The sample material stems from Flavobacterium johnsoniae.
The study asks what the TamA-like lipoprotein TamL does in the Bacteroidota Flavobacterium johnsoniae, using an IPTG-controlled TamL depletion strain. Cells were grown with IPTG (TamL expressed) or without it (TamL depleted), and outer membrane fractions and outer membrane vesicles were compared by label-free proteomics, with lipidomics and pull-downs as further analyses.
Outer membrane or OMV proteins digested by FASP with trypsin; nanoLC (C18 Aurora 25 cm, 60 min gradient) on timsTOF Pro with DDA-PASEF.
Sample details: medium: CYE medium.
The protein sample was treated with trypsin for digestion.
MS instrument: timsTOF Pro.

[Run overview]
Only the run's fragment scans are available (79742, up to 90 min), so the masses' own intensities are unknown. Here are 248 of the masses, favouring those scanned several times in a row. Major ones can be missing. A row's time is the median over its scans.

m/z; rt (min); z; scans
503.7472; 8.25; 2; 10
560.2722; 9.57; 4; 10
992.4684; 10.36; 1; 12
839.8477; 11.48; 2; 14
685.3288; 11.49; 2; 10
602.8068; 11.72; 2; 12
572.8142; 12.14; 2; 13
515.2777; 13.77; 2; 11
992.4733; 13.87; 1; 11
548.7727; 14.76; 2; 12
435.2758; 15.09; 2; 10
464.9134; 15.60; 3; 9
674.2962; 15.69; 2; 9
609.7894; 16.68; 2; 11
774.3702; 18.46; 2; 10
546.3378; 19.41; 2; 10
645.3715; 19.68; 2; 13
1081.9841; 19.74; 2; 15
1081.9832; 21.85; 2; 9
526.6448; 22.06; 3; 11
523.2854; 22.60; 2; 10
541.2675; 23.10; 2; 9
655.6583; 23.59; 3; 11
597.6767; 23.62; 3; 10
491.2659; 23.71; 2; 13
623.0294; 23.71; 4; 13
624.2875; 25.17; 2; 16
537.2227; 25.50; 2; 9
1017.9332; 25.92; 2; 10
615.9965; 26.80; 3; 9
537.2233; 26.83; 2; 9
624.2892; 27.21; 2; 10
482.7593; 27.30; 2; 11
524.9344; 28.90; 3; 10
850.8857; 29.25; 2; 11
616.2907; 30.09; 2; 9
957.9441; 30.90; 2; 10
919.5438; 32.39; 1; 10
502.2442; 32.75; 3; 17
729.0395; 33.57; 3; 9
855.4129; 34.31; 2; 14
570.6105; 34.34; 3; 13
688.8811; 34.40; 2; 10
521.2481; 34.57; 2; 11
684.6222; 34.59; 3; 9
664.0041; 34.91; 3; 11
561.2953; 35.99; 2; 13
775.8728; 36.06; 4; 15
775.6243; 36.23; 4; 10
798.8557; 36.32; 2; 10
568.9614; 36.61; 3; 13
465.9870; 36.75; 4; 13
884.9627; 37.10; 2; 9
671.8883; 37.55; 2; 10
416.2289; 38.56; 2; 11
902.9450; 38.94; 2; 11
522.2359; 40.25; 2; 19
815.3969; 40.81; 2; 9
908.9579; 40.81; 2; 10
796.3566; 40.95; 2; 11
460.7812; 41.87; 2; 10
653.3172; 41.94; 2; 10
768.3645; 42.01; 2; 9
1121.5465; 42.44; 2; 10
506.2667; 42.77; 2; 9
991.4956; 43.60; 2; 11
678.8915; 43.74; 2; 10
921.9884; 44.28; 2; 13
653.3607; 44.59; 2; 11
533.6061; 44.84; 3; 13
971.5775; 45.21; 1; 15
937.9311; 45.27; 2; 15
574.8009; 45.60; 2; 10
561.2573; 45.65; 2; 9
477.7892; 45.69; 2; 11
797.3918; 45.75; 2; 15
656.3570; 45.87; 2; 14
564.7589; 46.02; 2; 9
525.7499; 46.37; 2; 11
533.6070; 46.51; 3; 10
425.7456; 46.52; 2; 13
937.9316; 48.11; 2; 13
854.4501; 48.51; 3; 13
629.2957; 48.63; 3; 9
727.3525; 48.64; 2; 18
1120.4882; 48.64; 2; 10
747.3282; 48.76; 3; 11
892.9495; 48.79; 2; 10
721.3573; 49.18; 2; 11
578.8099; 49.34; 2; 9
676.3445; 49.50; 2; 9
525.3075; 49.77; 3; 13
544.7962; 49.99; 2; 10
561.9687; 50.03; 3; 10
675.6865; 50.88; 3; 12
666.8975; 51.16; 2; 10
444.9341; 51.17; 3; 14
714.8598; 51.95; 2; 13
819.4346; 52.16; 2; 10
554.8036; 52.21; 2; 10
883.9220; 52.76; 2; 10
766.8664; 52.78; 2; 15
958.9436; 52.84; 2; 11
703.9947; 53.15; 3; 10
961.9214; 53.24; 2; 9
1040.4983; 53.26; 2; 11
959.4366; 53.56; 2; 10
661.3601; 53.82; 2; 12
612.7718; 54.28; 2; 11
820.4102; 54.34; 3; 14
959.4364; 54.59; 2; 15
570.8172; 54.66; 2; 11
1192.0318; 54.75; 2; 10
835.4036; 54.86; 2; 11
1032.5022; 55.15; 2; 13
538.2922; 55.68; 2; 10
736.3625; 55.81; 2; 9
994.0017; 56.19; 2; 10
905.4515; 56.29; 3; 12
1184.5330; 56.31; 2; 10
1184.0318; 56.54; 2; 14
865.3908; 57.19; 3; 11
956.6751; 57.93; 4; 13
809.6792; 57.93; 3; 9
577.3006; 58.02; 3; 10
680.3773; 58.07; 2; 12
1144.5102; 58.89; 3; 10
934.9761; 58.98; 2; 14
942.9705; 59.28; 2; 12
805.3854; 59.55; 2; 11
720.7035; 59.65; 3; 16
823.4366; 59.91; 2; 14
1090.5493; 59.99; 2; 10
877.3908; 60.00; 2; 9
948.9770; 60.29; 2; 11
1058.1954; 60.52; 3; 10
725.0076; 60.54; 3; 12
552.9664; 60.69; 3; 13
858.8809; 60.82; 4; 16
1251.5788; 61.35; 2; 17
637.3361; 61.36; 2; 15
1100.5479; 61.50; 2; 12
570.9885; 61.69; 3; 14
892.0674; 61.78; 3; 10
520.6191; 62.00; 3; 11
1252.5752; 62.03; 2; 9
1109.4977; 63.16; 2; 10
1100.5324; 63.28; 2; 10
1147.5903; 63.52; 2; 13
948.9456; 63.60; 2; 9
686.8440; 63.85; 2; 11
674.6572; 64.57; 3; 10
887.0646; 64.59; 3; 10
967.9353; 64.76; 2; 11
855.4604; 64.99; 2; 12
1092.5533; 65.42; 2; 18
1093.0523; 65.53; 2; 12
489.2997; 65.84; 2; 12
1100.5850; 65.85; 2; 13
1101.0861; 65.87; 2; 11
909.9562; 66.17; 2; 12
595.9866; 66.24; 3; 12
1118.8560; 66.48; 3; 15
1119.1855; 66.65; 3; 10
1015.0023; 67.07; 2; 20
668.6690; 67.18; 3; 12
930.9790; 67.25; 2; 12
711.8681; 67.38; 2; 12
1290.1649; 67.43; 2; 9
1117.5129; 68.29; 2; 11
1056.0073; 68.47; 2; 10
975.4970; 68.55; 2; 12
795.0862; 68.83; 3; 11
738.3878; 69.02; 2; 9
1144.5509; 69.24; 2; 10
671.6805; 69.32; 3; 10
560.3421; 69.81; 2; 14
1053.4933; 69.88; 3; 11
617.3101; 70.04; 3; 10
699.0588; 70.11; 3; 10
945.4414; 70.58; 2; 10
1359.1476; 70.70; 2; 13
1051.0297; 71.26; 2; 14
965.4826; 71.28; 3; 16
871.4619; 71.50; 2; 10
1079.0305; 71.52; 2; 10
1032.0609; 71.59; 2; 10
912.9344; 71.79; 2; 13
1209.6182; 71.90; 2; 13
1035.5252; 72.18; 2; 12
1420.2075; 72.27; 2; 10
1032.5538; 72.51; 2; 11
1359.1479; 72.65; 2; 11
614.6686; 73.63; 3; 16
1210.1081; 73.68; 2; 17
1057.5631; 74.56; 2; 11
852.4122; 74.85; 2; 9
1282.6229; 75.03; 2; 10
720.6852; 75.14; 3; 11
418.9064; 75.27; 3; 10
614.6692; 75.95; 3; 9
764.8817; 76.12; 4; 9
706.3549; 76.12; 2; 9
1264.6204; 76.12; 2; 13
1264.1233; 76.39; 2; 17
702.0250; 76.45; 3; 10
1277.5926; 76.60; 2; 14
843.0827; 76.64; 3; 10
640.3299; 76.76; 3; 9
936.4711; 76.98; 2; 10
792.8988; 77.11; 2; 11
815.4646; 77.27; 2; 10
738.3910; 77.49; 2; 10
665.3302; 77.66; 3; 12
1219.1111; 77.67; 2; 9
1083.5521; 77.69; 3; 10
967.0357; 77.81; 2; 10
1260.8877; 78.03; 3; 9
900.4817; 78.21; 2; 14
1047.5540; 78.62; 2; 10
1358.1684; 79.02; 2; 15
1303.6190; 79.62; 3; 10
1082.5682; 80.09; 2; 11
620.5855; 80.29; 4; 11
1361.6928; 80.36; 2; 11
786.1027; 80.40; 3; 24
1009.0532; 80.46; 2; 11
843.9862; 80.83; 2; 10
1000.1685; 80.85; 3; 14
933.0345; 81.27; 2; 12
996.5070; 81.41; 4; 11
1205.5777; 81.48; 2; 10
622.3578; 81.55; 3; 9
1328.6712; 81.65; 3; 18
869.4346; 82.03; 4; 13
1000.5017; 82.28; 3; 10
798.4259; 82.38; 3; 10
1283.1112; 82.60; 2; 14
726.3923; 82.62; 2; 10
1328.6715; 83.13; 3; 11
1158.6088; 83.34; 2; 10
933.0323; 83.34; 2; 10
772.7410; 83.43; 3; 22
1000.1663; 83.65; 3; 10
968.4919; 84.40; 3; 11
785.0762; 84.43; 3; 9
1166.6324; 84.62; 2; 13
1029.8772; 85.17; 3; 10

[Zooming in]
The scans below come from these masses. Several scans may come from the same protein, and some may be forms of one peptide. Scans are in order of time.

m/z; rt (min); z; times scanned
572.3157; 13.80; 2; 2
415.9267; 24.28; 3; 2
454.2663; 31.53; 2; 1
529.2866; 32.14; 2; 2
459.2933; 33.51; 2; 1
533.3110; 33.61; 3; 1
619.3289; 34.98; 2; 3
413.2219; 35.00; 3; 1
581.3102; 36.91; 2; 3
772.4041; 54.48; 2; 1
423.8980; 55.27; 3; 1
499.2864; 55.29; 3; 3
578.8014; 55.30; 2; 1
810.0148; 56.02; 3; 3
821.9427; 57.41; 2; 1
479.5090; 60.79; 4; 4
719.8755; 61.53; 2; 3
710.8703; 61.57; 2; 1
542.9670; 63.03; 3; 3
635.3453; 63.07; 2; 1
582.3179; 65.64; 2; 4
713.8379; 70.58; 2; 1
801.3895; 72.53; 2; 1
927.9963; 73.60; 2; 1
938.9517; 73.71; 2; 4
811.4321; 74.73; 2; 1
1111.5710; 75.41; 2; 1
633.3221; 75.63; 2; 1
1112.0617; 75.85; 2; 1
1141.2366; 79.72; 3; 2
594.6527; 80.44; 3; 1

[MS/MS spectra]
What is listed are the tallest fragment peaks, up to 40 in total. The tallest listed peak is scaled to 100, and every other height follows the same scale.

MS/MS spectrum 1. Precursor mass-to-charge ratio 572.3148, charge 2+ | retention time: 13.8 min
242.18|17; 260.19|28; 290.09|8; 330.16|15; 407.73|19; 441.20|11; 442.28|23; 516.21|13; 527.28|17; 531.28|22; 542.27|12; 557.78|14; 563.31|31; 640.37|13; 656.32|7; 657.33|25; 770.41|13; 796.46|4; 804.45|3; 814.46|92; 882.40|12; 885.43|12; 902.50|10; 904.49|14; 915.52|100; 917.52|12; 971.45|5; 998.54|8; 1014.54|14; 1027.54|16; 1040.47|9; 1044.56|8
Peptide: VETPEKAEIK (90%)
Annotated peaks:
m/z 260.19: y(2)
m/z 330.16: b(3)
m/z 407.73: y(7)^2
m/z 563.31: precursor-H2O^2
m/z 796.46: y(7)-H2O
m/z 814.46: y(7)
m/z 915.52: y(8)
m/z 1027.54: y(9)-NH3
m/z 1044.56: y(9)

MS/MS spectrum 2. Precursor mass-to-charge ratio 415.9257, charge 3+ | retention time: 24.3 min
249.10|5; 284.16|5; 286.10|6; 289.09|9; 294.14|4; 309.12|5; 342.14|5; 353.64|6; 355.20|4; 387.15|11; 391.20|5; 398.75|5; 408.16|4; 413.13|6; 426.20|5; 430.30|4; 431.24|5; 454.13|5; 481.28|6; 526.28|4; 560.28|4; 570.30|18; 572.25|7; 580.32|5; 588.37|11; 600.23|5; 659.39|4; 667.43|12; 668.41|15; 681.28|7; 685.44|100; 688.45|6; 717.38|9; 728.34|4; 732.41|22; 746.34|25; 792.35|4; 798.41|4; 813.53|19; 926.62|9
Peptide: TAFIKPSVVKR (90%)
Annotated peaks:
m/z 284.16: PSV internal
m/z 398.75: y(7)-NH3^2
m/z 588.37: y(5)
m/z 667.43: y(6)-H2O
m/z 668.41: y(6)-NH3
m/z 685.44: y(6)
m/z 813.53: y(7)
m/z 926.62: y(8)

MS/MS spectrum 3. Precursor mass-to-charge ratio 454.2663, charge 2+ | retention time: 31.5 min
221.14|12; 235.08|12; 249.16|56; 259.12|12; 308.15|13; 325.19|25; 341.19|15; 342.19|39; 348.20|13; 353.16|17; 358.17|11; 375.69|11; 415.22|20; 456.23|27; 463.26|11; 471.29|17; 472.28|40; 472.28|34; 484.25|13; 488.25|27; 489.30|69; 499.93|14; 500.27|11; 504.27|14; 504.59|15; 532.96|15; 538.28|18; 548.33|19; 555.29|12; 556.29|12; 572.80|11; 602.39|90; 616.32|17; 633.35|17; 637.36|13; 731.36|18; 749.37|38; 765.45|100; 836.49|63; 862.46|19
Peptide: AAYIQTLK (99%)
Annotated peaks:
m/z 471.29: y(4)-H2O
m/z 472.28: y(4)-NH3
m/z 489.30: y(4)
m/z 602.39: y(5)
m/z 765.45: y(6)
m/z 836.49: y(7)
Probably mixed in: SKPHLNIGTIGHVDHGK (4+, m/z 453.25): y(3) 341.19, y(5) 555.29, y(7) 749.37, y(8) 862.46

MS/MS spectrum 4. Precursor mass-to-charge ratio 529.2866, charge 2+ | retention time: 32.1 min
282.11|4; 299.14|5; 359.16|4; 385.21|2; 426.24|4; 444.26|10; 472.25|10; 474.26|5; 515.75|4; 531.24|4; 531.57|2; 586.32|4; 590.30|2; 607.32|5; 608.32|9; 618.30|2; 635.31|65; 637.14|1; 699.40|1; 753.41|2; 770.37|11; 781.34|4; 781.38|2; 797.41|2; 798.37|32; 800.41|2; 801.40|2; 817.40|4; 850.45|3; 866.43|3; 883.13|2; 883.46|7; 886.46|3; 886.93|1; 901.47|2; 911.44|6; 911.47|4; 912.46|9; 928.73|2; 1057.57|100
Peptide: RDSLYYLK (99%)
Annotated peaks:
m/z 359.16: b(3)
m/z 385.21: y(6)-NH3^2
m/z 444.26: a(4)
m/z 472.25: b(4)
m/z 586.32: y(4)
m/z 607.32: a(5)
m/z 635.31: b(5)
m/z 699.40: y(5)
m/z 770.37: a(6)
m/z 781.34: b(6)-NH3
m/z 798.37: b(6)
m/z 883.46: y(7)-H2O
m/z 901.47: y(7)
m/z 911.47: b(7)
m/z 1057.57: precursor

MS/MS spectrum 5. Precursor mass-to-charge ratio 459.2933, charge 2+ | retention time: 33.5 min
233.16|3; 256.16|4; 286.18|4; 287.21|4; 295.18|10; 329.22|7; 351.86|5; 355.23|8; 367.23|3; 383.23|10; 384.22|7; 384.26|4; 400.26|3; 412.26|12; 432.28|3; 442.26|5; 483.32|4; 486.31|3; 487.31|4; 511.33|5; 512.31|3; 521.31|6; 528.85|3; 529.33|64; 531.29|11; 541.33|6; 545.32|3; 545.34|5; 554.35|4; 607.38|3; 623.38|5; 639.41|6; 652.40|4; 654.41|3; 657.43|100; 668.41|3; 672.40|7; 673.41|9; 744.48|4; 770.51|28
Peptide: FIKPSVVK (99%)
Annotated peaks:
m/z 233.16: a(2)
m/z 256.16: y(5)-H2O^2
m/z 286.18: SVV internal
m/z 329.22: y(6)^2
m/z 383.23: PSVV internal
m/z 432.28: y(4)
m/z 486.31: b(4)
m/z 511.33: y(5)-H2O
m/z 529.33: y(5)
m/z 639.41: y(6)-H2O
m/z 657.43: y(6)
m/z 672.40: b(6)
m/z 770.51: y(7)

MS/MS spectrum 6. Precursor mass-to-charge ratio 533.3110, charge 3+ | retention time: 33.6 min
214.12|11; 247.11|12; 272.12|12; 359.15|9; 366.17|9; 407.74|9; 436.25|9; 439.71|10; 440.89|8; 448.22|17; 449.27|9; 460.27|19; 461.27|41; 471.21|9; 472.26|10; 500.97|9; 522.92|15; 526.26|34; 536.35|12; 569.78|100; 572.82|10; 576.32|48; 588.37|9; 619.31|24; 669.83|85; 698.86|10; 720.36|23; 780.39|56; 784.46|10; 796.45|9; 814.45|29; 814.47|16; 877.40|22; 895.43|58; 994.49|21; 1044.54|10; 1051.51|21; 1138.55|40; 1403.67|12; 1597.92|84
Against scan 1, this peptide measures about 454.30 Da heavier. The peaks in common include scan 1's y(7), y(7)^2 and y(9). Shifted by that mass: scan 1's b(3) to 784.46 (b(7) here).
Peptide: VNIKVETPEKAEIK (90%)
Annotated peaks:
m/z 214.12: b(2)
m/z 407.74: y(7)^2
m/z 460.27: y(4)
m/z 536.35: b(5)-H2O
m/z 588.37: y(5)
m/z 784.46: b(7)
m/z 796.45: y(7)-H2O
m/z 814.47: y(7)
m/z 1044.54: y(9)
m/z 1597.92: precursor

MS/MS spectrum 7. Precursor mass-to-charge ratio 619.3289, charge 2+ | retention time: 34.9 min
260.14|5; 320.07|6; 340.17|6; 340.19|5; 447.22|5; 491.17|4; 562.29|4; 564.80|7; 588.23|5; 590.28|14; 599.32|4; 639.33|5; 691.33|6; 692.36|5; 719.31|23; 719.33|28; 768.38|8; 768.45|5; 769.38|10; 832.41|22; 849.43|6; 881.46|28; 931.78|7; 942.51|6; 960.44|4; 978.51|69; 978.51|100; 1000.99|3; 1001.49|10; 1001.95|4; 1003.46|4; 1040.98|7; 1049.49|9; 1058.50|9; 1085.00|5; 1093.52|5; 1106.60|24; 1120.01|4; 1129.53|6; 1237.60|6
Peptide: MKPIESYEIK (99%)
Annotated peaks:
m/z 260.14: b(2)
m/z 340.17: b(3)-NH3
m/z 340.19: PIE internal
m/z 590.28: PIESY internal
m/z 599.32: b(5)
m/z 639.33: y(5)
m/z 719.33: PIESYE internal
m/z 768.38: y(6)
m/z 832.41: b(7)-NH3
m/z 849.43: b(7)
m/z 881.46: y(7)
m/z 960.44: b(8)-H2O
m/z 978.51: y(8)
m/z 1106.60: y(9)

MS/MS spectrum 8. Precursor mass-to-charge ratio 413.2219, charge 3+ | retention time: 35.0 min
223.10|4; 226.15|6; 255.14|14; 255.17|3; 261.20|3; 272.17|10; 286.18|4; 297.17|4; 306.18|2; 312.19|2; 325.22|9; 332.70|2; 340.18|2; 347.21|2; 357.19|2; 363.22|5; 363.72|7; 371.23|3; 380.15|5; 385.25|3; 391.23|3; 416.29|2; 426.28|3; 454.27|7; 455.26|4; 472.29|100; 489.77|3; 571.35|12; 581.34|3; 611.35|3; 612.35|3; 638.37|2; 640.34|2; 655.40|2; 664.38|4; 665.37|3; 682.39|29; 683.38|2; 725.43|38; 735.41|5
Peptide: MKPIESYEIK (60%)
Annotated peaks:
m/z 371.23: y(3)-H2O
m/z 489.77: y(8)^2

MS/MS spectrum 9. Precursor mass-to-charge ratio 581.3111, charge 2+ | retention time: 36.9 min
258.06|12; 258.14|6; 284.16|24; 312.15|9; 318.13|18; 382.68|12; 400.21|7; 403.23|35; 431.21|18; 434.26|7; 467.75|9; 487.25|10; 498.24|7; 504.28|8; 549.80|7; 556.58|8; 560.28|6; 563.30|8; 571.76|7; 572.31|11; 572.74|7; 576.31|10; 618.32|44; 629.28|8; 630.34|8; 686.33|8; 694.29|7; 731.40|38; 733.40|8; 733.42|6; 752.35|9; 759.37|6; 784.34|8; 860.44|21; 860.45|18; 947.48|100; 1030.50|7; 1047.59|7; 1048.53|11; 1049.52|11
Peptide: LTSEINELSR (99%)
Annotated peaks:
m/z 284.16: b(3)-H2O
m/z 318.13: TSE internal
m/z 431.21: b(4)
m/z 487.25: y(4)-NH3
m/z 504.28: y(4)
m/z 572.31: precursor-H2O^2
m/z 618.32: y(5)
m/z 731.40: y(6)
m/z 860.45: y(7)
m/z 947.48: y(8)
m/z 1030.50: y(9)-H2O
m/z 1048.53: y(9)
m/z 1049.52: y(9) isotope

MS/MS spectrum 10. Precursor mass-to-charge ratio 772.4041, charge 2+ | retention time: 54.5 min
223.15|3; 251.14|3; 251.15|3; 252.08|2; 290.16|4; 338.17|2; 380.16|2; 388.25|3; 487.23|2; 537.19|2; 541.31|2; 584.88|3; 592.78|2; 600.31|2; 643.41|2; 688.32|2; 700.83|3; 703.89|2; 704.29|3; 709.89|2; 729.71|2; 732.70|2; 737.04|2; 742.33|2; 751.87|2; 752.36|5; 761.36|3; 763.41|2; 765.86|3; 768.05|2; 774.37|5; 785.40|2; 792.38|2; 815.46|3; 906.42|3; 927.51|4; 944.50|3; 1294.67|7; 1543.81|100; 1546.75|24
Peptide: HISVYEGDAALLAGK (90%)
Annotated peaks:
m/z 251.15: b(2)
m/z 388.25: y(4)
m/z 600.31: b(5)
m/z 643.41: y(7)
m/z 703.89: y(14)^2
m/z 763.41: precursor-H2O^2
m/z 815.46: y(9)
m/z 944.50: y(10)
m/z 1543.81: precursor

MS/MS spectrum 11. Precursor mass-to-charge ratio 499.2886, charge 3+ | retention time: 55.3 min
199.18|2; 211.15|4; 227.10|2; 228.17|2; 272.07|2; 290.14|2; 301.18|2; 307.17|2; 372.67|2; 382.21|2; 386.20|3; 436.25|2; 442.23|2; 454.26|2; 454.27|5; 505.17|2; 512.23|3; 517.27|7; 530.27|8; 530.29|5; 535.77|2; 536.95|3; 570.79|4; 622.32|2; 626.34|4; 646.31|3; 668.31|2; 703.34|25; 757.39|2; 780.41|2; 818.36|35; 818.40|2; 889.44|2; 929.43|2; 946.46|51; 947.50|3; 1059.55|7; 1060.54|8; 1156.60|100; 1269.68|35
Peptide: LIIPIKDGENIDR (99%)
Annotated peaks:
m/z 199.18: a(2)
m/z 211.15: IP internal
m/z 386.20: y(3)-NH3
m/z 517.27: y(4)
m/z 530.27: y(9)^2
m/z 626.34: y(11)-H2O^2
m/z 646.31: y(5)
m/z 703.34: y(6)
m/z 818.36: y(7)
m/z 929.43: y(8)-NH3
m/z 946.46: y(8)
m/z 1059.55: y(9)
m/z 1156.60: y(10)
m/z 1269.68: y(11)

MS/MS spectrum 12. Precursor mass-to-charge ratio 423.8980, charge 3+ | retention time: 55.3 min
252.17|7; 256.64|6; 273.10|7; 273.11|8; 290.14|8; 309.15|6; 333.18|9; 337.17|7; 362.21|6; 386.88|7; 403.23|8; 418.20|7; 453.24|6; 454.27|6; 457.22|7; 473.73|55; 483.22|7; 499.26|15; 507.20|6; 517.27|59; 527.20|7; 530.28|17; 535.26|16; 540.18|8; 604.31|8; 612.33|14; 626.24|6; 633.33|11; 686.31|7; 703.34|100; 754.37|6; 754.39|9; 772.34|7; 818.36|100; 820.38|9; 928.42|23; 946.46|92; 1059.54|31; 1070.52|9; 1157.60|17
Compared with scan 11, the neutral mass is about 226.17 Da lighter. Shared peaks include that scan's y(4), y(6), y(7), y(8), y(9) and y(9)^2.
Peptide: IPIKDGENIDR (99%)
Annotated peaks:
m/z 403.23: y(3)
m/z 454.27: PIKD internal
m/z 473.73: y(8)^2
m/z 499.26: y(4)-H2O
m/z 517.27: y(4)
m/z 530.28: y(9)^2
m/z 686.31: y(6)-NH3
m/z 703.34: y(6)
m/z 818.36: y(7)
m/z 946.46: y(8)
m/z 1059.54: y(9)

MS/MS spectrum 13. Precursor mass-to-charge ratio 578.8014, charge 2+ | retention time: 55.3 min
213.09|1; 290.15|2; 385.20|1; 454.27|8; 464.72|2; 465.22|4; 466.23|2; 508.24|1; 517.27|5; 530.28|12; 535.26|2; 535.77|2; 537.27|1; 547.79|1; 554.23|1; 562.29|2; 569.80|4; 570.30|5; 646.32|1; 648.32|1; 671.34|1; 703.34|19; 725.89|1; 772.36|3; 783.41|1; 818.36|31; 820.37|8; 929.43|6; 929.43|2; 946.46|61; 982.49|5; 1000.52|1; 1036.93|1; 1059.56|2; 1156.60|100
Relative to scan 12, the neutral mass is about 113.08 Da lighter. The peaks in common include that scan's y(4), y(6), y(7), y(8) and y(9)^2. Shifted by that mass: scan 12's y(3) to 290.15 (y(2) here).
Peptide: PIKDGENIDR (99%)
Annotated peaks:
m/z 290.15: y(2)
m/z 454.27: b(4)
m/z 464.72: y(8)-H2O^2
m/z 465.22: y(8)-NH3^2
m/z 517.27: y(4)
m/z 530.28: y(9)^2
m/z 569.80: precursor-H2O^2
m/z 570.30: precursor-H2O^2 isotope
m/z 703.34: y(6)
m/z 818.36: y(7)
m/z 929.43: y(8)-NH3
m/z 946.46: y(8)
m/z 982.49: b(9)
m/z 1156.60: precursor

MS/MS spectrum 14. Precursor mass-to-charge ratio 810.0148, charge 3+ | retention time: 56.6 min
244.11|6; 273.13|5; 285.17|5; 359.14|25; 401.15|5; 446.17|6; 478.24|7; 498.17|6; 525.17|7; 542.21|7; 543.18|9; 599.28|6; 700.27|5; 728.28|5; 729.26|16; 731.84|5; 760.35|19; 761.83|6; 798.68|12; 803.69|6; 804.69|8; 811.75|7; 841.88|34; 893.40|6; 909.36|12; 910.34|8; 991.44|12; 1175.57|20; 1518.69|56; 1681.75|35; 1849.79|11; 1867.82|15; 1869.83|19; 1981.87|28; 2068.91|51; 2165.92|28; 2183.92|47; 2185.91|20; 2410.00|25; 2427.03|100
Peptide: unassigned
Some peaks fit a peptide that may have been co-isolated: GWDSNWYGGNDYGDKLAEDHK (3+, m/z 809.68): b(2) 244.11, b(3) 359.14, b(4) 446.17, y(5) 599.28, y(10) 1175.57, y(14) 1518.69, y(15) 1681.75, y(16) 1867.82, y(17) 1981.87, y(18) 2068.91, y(19) 2183.92

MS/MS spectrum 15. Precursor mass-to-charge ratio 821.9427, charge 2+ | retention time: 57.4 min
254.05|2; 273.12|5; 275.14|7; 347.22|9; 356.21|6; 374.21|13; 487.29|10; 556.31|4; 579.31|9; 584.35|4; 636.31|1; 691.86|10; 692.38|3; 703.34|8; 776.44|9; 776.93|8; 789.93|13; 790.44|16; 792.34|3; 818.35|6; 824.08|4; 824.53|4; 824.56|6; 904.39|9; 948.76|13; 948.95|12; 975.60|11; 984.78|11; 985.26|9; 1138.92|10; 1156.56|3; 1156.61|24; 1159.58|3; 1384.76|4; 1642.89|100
Compared with scan 11, this peptide measures about 147.03 Da heavier. Recurring here: scan 11's y(6), y(7) and y(10).
Peptide: M(ox)LIIPIKDGENIDR (90%)
Annotated peaks:
m/z 273.12: y(2)-NH3
m/z 356.21: b(3)-H2O
m/z 374.21: b(3)
m/z 487.29: b(4)
m/z 584.35: b(5)
m/z 703.34: y(6)
m/z 818.35: y(7)
m/z 1156.61: y(10)
m/z 1642.89: precursor

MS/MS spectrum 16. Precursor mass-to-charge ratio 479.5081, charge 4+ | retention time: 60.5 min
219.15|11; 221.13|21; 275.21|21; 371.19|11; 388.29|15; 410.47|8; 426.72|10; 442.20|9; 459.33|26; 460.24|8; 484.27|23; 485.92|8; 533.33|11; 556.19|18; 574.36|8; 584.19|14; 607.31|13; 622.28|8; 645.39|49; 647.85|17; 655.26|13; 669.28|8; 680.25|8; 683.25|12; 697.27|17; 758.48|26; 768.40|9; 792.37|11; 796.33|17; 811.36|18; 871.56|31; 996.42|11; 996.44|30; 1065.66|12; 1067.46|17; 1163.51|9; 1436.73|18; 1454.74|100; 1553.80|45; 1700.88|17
Peptide: ITFVC(cam)NDGHLIADAIKK (99%)
Annotated peaks:
m/z 275.21: y(2)
m/z 371.19: IADA internal
m/z 388.29: y(3)
m/z 459.33: y(4)
m/z 533.33: y(10)^2
m/z 574.36: y(5)
m/z 645.39: y(6)
m/z 647.85: y(12)^2
m/z 758.48: y(7)
m/z 768.40: y(14)-H2O^2
m/z 871.56: y(8)
m/z 1065.66: y(10)
m/z 1436.73: y(13)-H2O
m/z 1454.74: y(13)
m/z 1553.80: y(14)
m/z 1700.88: y(15)

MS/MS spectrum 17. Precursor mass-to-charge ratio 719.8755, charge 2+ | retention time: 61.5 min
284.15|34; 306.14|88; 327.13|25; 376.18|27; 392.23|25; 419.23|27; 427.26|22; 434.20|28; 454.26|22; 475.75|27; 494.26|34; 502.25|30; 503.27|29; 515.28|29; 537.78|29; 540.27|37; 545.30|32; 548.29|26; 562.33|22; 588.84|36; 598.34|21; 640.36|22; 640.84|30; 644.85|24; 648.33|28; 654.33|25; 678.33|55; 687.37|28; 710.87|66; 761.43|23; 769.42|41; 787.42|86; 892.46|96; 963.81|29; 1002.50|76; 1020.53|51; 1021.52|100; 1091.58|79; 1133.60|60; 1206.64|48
Peptide: AAYIQTLKDSLES (99%)
Annotated peaks:
m/z 306.14: b(3)
m/z 419.23: b(4)
m/z 494.26: b(9)-NH3^2
m/z 502.25: y(9)-NH3^2
m/z 537.78: b(10)-NH3^2
m/z 648.33: b(6)
m/z 678.33: y(6)
m/z 710.87: precursor-H2O^2
m/z 761.43: b(7)
m/z 892.46: y(8)
m/z 1002.50: y(9)-H2O
m/z 1020.53: y(9)
m/z 1091.58: b(10)
m/z 1133.60: y(10)

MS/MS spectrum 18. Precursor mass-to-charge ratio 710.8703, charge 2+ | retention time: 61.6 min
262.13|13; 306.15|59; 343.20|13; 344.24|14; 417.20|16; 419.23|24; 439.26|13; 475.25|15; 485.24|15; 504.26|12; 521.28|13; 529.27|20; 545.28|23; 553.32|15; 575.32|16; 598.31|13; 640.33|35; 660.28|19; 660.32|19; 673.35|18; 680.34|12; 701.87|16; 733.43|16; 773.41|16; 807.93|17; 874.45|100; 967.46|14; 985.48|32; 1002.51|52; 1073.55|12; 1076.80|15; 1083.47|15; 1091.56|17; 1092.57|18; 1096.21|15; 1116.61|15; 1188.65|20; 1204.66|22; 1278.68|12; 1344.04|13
Against scan 17, the neutral mass is about 18.01 Da lighter. The peaks in common include scan 17's b(3), b(4) and b(10). Moved by the same mass: that scan's y(6) to 660.32, y(8) to 874.45, y(9) to 1002.51.
Peptide: AAYIQTLKDSLES(-h2o) (50%); or AAYIQTLKDSLE(-h2o)S (35%)
The doubt is over which residue is modified.
Annotated peaks, assuming the first:
m/z 306.15: b(3)
m/z 343.20: IQT internal
m/z 417.20: y(4)
m/z 419.23: b(4)
m/z 529.27: b(5)-H2O
m/z 660.32: y(6)
m/z 701.87: precursor-H2O^2
m/z 773.41: y(7)
m/z 874.45: y(8)
m/z 985.48: y(9)-NH3
m/z 1002.51: y(9)
m/z 1073.55: b(10)-H2O
m/z 1091.56: b(10)
m/z 1204.66: b(11)
m/z 1278.68: y(11)

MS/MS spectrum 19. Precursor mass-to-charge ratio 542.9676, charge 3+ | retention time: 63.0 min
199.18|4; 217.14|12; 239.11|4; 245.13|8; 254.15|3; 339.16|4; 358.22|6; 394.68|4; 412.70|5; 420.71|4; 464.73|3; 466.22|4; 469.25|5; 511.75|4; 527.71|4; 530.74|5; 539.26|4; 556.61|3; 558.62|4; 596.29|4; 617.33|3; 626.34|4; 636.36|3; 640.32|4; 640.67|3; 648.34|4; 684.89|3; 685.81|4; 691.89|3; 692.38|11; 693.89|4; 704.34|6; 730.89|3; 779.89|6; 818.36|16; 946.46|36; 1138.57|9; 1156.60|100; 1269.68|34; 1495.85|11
Relative to scan 11, the neutral mass is about 131.04 Da heavier. Shared peaks include scan 11's y(7), y(8), y(10) and y(11).
Peptide: MLIIPIKDGENIDR (90%)
Annotated peaks:
m/z 217.14: a(2)
m/z 245.13: b(2)
m/z 464.73: y(8)-H2O^2
m/z 626.34: y(11)-H2O^2
m/z 691.89: y(12)^2
m/z 818.36: y(7)
m/z 946.46: y(8)
m/z 1138.57: y(10)-H2O
m/z 1156.60: y(10)
m/z 1269.68: y(11)
m/z 1495.85: y(13)

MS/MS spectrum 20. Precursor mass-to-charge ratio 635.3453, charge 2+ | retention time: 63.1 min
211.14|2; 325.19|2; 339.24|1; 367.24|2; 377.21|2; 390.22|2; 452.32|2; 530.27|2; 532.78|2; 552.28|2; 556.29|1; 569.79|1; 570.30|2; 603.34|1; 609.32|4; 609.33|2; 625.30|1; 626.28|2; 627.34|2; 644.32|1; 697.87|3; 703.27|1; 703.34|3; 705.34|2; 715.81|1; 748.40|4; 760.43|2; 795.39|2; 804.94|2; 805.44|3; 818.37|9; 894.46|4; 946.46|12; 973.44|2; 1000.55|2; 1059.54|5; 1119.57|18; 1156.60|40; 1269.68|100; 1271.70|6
Same neutral mass as scan 12, in a different charge state, but 8 min later. Shared peaks include scan 12's y(6), y(7), y(8), y(9) and y(9)^2.
Peptide: IPIKDGENIDR (99%)
Annotated peaks:
m/z 211.14: b(2)
m/z 339.24: PIK internal
m/z 377.21: b(7)^2
m/z 452.32: b(4)
m/z 530.27: y(9)^2
m/z 569.79: y(10)-H2O^2
m/z 570.30: y(10)-H2O^2 isotope
m/z 703.34: y(6)
m/z 818.37: y(7)
m/z 946.46: y(8)
m/z 1059.54: y(9)
m/z 1156.60: y(10)
m/z 1269.68: precursor

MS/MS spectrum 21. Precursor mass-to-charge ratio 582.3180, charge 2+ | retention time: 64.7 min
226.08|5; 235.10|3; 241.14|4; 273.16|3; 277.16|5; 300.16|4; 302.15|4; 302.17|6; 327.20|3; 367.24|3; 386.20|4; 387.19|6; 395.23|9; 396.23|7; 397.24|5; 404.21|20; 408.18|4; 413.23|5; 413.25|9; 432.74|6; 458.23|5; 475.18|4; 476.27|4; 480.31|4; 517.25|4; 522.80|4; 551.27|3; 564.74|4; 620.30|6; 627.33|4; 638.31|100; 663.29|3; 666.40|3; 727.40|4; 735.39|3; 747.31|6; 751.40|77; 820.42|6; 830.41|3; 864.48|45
Peptide: EGILISFQEK (99%)
Annotated peaks:
m/z 235.10: SF internal
m/z 300.16: b(3)
m/z 386.20: y(3)-H2O
m/z 387.19: y(3)-NH3
m/z 395.23: b(4)-H2O
m/z 404.21: y(3)
m/z 413.23: b(4)
m/z 432.74: y(7)^2
m/z 551.27: y(4)
m/z 620.30: y(5)-H2O
m/z 638.31: y(5)
m/z 751.40: y(6)
m/z 864.48: y(7)

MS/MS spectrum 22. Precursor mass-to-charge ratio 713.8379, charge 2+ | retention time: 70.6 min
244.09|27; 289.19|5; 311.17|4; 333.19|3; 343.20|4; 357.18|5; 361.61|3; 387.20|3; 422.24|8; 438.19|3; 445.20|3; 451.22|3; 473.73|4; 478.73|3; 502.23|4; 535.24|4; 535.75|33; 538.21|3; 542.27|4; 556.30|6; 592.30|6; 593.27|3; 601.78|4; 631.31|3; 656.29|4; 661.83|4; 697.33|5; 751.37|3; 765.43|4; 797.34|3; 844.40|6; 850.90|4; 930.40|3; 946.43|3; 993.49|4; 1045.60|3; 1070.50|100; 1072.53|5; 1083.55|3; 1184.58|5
Peptide: DQIPEFSGMFQK (90%)
Annotated peaks:
m/z 244.09: b(2)
m/z 357.18: b(3)
m/z 422.24: y(3)
m/z 535.75: y(9)^2
m/z 592.30: y(10)^2
m/z 593.27: y(5)-NH3
m/z 697.33: y(6)
m/z 844.40: y(7)
m/z 1070.50: y(9)

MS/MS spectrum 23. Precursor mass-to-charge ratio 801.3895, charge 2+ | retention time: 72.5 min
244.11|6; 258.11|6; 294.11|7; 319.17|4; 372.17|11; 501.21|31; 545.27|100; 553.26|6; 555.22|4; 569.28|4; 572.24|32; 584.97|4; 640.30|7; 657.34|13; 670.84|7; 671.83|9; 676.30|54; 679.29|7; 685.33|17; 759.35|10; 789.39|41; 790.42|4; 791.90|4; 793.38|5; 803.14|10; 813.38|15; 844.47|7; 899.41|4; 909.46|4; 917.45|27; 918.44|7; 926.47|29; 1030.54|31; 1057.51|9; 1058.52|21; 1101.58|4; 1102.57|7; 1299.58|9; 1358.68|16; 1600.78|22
Peptide: GWQEALQLMPEGSR (99%)
Annotated peaks:
m/z 244.11: b(2)
m/z 258.11: QE internal
m/z 319.17: y(3)
m/z 372.17: b(3)
m/z 501.21: b(4)
m/z 545.27: y(5)
m/z 555.22: b(5)-NH3
m/z 572.24: b(5)
m/z 657.34: a(6)
m/z 670.84: y(12)-H2O^2
m/z 676.30: y(6)
m/z 685.33: b(6)
m/z 789.39: y(7)
m/z 813.38: b(7)
m/z 909.46: b(8)-NH3
m/z 917.45: y(8)
m/z 926.47: b(8)
m/z 1030.54: y(9)
m/z 1057.51: b(9)
m/z 1101.58: y(10)
m/z 1358.68: y(12)

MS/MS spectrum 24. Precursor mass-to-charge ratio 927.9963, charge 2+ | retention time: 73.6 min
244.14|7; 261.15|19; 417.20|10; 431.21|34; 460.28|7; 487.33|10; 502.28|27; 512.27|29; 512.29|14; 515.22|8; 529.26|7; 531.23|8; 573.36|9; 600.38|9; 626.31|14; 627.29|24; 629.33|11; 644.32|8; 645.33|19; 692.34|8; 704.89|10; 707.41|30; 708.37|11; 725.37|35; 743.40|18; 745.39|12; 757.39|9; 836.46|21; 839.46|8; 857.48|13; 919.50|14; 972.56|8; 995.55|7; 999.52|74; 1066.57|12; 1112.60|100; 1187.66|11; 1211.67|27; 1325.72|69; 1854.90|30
Peptide: ITDTVNVIYEGYLINK (85%); or ITDTVNVLYEGYLLNK (15%)
The I/L forms fit the peaks equally well.
Annotated peaks, assuming the first:
m/z 261.15: y(2)
m/z 417.20: TDTV internal
m/z 431.21: b(4)
m/z 487.33: y(4)
m/z 512.27: b(5)-H2O
m/z 626.31: b(6)-H2O
m/z 627.29: b(6)-NH3
m/z 644.32: b(6)
m/z 707.41: y(6)
m/z 725.37: b(7)-H2O
m/z 743.40: b(7)
m/z 836.46: y(7)
m/z 839.46: b(8)-NH3
m/z 919.50: precursor-NH3^2
m/z 999.52: y(8)
m/z 1112.60: y(9)
m/z 1211.67: y(10)
m/z 1325.72: y(11)

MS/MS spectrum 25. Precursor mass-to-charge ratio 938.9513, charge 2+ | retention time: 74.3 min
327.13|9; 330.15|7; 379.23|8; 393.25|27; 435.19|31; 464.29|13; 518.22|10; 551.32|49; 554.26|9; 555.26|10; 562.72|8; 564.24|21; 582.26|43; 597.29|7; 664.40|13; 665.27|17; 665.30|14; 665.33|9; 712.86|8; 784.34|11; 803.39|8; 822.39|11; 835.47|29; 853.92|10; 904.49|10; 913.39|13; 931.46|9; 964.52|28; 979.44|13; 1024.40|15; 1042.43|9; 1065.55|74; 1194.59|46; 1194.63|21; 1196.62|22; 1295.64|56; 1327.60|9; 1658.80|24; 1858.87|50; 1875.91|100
Peptide: AFESFTETENGISAFVK (99%)
Annotated peaks:
m/z 330.15: b(3)-H2O
m/z 393.25: y(3)
m/z 435.19: b(4)
m/z 464.29: y(4)
m/z 551.32: y(5)
m/z 554.26: a(5)
m/z 564.24: b(5)-H2O
m/z 582.26: b(5)
m/z 664.40: y(6)
m/z 665.30: b(6)-H2O
m/z 712.86: y(13)-H2O^2
m/z 835.47: y(8)
m/z 913.39: b(8)
m/z 964.52: y(9)
m/z 1042.43: b(9)
m/z 1065.55: y(10)
m/z 1194.59: y(11)
m/z 1295.64: y(12)
m/z 1658.80: y(15)

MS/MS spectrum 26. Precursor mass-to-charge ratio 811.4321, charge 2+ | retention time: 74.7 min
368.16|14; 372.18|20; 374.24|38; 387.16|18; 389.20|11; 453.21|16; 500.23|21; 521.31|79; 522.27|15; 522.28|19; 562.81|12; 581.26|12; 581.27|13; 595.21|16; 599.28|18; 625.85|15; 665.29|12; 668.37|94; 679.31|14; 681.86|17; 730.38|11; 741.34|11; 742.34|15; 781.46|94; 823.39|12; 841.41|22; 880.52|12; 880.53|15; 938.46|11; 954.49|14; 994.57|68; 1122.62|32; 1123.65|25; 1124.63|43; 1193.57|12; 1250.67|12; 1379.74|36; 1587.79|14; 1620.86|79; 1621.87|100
Peptide: LEEQQNVLFFNIK (99%)
Annotated peaks:
m/z 372.18: b(3)
m/z 374.24: y(3)
m/z 500.23: b(4)
m/z 521.31: y(4)
m/z 625.85: y(10)^2
m/z 668.37: y(5)
m/z 681.86: y(11)-NH3^2
m/z 742.34: b(6)
m/z 781.46: y(6)
m/z 823.39: b(7)-H2O
m/z 841.41: b(7)
m/z 880.53: y(7)
m/z 954.49: b(8)
m/z 994.57: y(8)
m/z 1122.62: y(9)
m/z 1250.67: y(10)
m/z 1379.74: y(11)
m/z 1621.87: precursor

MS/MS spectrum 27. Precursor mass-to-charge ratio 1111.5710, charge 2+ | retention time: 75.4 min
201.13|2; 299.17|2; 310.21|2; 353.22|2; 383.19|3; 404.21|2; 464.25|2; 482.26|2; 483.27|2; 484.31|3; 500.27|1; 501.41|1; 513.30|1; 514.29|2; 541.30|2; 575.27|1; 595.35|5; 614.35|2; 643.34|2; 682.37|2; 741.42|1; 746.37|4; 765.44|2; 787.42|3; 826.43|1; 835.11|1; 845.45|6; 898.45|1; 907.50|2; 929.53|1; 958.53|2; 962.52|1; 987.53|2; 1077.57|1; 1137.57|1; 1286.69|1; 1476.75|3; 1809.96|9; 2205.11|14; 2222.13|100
Peptide: EGITVLSSGLQYEVLTEGNGR (90%)
Annotated peaks:
m/z 383.19: b(4)-H2O
m/z 482.26: b(5)-H2O
m/z 500.27: b(5)
m/z 595.35: b(6)-H2O
m/z 682.37: b(7)-H2O
m/z 746.37: y(7)
m/z 787.42: b(8)
m/z 826.43: b(9)-H2O
m/z 845.45: y(8)
m/z 1137.57: y(10)
m/z 1476.75: b(14)
m/z 2222.13: precursor

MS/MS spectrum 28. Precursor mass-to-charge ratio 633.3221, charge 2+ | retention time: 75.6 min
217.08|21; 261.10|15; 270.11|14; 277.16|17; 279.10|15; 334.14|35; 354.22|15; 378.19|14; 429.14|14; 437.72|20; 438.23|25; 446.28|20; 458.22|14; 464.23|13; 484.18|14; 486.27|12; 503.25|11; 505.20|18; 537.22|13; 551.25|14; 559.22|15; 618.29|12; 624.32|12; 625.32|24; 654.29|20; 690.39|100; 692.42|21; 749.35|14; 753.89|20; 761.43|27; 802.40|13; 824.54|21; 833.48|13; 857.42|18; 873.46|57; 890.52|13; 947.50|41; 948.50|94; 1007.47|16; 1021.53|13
Peptide: NGFDAAPFWLK (90%)
Annotated peaks:
m/z 334.14: FDA internal
m/z 446.28: y(3)
m/z 505.20: b(5)
m/z 559.22: b(6)-NH3
m/z 624.32: precursor-H2O^2
m/z 690.39: y(5)
m/z 761.43: y(6)
m/z 947.50: y(8)

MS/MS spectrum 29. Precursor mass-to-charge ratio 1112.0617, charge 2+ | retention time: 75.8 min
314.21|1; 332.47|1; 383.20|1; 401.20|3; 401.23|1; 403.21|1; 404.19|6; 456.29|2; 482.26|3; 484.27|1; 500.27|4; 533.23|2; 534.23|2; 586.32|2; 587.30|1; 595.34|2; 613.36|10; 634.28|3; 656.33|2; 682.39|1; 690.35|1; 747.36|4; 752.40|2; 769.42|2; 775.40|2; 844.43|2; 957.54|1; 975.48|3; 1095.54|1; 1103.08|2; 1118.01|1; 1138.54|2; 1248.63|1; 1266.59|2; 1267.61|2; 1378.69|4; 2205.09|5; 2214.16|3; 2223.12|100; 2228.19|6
Against scan 27, the neutral mass is about 0.98 Da heavier. Recurring here: that scan's b(5). Moved by the same mass: that scan's y(7) to 747.36, y(10) to 1138.54.
Peptide: EGITVLSSGLQYEVLTEGN(deam)GR (95%)
Annotated peaks:
m/z 314.21: ITV internal
m/z 383.20: b(4)-H2O
m/z 401.20: b(4)
m/z 404.19: y(4)
m/z 482.26: b(5)-H2O
m/z 500.27: b(5)
m/z 533.23: y(5)
m/z 595.34: b(6)-H2O
m/z 613.36: b(6)
m/z 634.28: y(6)
m/z 690.35: y(12)^2
m/z 747.36: y(7)
m/z 769.42: b(8)-H2O
m/z 844.43: b(9)
m/z 957.54: b(10)
m/z 975.48: y(9)
m/z 1138.54: y(10)
m/z 1248.63: b(12)
m/z 1266.59: y(11)
m/z 1267.61: y(11) isotope
m/z 2223.12: precursor

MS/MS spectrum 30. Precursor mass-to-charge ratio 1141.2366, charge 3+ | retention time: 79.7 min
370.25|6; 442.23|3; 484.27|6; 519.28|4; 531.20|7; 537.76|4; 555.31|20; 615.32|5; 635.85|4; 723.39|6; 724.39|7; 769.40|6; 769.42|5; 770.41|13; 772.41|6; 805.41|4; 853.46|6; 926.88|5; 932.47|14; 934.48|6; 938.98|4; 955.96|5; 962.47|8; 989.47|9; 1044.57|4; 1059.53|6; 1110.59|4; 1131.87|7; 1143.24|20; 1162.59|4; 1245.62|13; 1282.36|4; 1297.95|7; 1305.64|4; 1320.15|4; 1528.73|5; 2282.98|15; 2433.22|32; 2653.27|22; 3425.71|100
Peptide: VGVLDADVYGPSMPIMFDVENEKPVSITVDGK (60%)
Annotated peaks:
m/z 484.27: b(5)
m/z 519.28: y(5)
m/z 555.31: b(6)
m/z 769.42: b(8)
m/z 932.47: b(9)
m/z 1059.53: y(19)^2
m/z 1245.62: y(23)^2
m/z 2433.22: y(22)
m/z 2653.27: y(24)

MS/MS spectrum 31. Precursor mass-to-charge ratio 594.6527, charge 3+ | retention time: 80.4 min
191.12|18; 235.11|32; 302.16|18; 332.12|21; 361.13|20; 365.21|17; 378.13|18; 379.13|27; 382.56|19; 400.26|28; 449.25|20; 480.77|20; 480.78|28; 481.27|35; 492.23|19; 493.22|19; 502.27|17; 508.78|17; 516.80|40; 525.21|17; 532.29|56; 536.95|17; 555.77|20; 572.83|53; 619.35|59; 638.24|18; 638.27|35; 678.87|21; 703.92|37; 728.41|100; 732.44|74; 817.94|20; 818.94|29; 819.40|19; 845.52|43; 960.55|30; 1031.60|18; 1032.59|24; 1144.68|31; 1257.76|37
Peptide: FDDFLLADILNTTKR (99%)
Annotated peaks:
m/z 235.11: a(2)
m/z 378.13: b(3)
m/z 480.78: y(8)^2
m/z 525.21: b(4)
m/z 572.83: y(10)^2
m/z 619.35: y(5)
m/z 638.27: b(5)
m/z 732.44: y(6)
m/z 817.94: y(14)^2
m/z 845.52: y(7)
m/z 960.55: y(8)
m/z 1031.60: y(9)
m/z 1144.68: y(10)
m/z 1257.76: y(11)

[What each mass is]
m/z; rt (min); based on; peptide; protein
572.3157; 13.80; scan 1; VETPEKAEIK; Iron-sulfur cluster carrier protein (A0A1M5GYD4)
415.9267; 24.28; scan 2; TAFIKPSVVKR; rpsU
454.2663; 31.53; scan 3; AAYIQTLK; rpsU
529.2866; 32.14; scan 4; RDSLYYLK; corA
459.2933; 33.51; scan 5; FIKPSVVK; rpsU
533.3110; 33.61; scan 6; VNIKVETPEKAEIK; Iron-sulfur cluster carrier protein (A0A1M5GYD4)
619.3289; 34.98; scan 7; MKPIESYEIK; Iron-sulfur cluster carrier protein (A0A1M5GYD4)
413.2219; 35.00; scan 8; MKPIESYEIK (uncertain); Iron-sulfur cluster carrier protein (A0A1M5GYD4), if the peptide is right
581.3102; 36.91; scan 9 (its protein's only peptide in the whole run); LTSEINELSR; Methylglutaconyl-CoA hydratase (A0A1M5TFW1) (rests on one peptide)
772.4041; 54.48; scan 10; HISVYEGDAALLAGK; prmA
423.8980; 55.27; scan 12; IPIKDGENIDR; rpsU
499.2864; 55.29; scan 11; LIIPIKDGENIDR; rpsU
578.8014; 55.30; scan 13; PIKDGENIDR; rpsU
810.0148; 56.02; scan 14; unknown; -
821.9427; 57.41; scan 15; M(ox)LIIPIKDGENIDR; rpsU
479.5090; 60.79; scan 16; ITFVC(cam)NDGHLIADAIKK; Thioesterase (A0A1M5KQW3)
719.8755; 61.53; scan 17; AAYIQTLKDSLES; rpsU
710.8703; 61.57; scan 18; AAYIQTLKDSLES(-h2o) (site uncertain); rpsU
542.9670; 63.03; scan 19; MLIIPIKDGENIDR; rpsU
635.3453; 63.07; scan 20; IPIKDGENIDR; rpsU
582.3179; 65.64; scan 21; EGILISFQEK; corA
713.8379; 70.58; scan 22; DQIPEFSGMFQK; rsmA
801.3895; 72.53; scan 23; GWQEALQLMPEGSR; Peptidyl-prolyl cis-trans isomerase (A5FCZ3)
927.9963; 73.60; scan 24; ITDTVNVIYEGYLINK; Peptidyl-prolyl cis-trans isomerase (A5FCZ3)
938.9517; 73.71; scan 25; AFESFTETENGISAFVK; prmA
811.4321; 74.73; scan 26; LEEQQNVLFFNIK; corA
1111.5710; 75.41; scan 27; EGITVLSSGLQYEVLTEGNGR; Peptidyl-prolyl cis-trans isomerase (A5FCZ3)
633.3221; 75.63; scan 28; NGFDAAPFWLK; Beta-carotene 15,15'-monooxygenase (A0A1M5GF99)
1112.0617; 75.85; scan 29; EGITVLSSGLQYEVLTEGN(deam)GR; Peptidyl-prolyl cis-trans isomerase (A5FCZ3)
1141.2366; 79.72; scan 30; VGVLDADVYGPSMPIMFDVENEKPVSITVDGK (uncertain); Iron-sulfur cluster carrier protein (A0A1M5GYD4), if the peptide is right
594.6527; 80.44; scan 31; FDDFLLADILNTTKR; corA

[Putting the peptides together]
- Scans 1, 6 and 7: 3 peptides of Iron-sulfur cluster carrier protein (SAMN05444388_101619, A0A1M5GYD4). These scans cover residues 77-90 and 164-173 of its 376 residues. Scans 8 and 30 may belong here too.
- Scans 2, 3, 5, 11, 12, 13, 15, 17, 18, 19 and 20: 8 peptides of Small ribosomal subunit protein bS21 (rpsU, A5FIL0). These scans cover residues 1-14, 36-46 and 52-64 of its 64 residues.
- Scans 4, 21, 26 and 31: 4 peptides of Magnesium transport protein CorA (corA, A0A1M5M5I4). These scans cover residues 83-97, 100-112, 134-143 and 230-237 of its 357 residues.
- Scans 10 and 25: 2 peptides of Ribosomal protein L11 methyltransferase (prmA, A5FE47). These scans cover residues 46-62 and 208-222 of its 293 residues.
- Scans 23, 24, 27 and 29: 3 peptides of Peptidyl-prolyl cis-trans isomerase (Fjoh_3911, A5FCZ3). These scans cover residues 98-118, 122-137 and 159-172 of its 208 residues.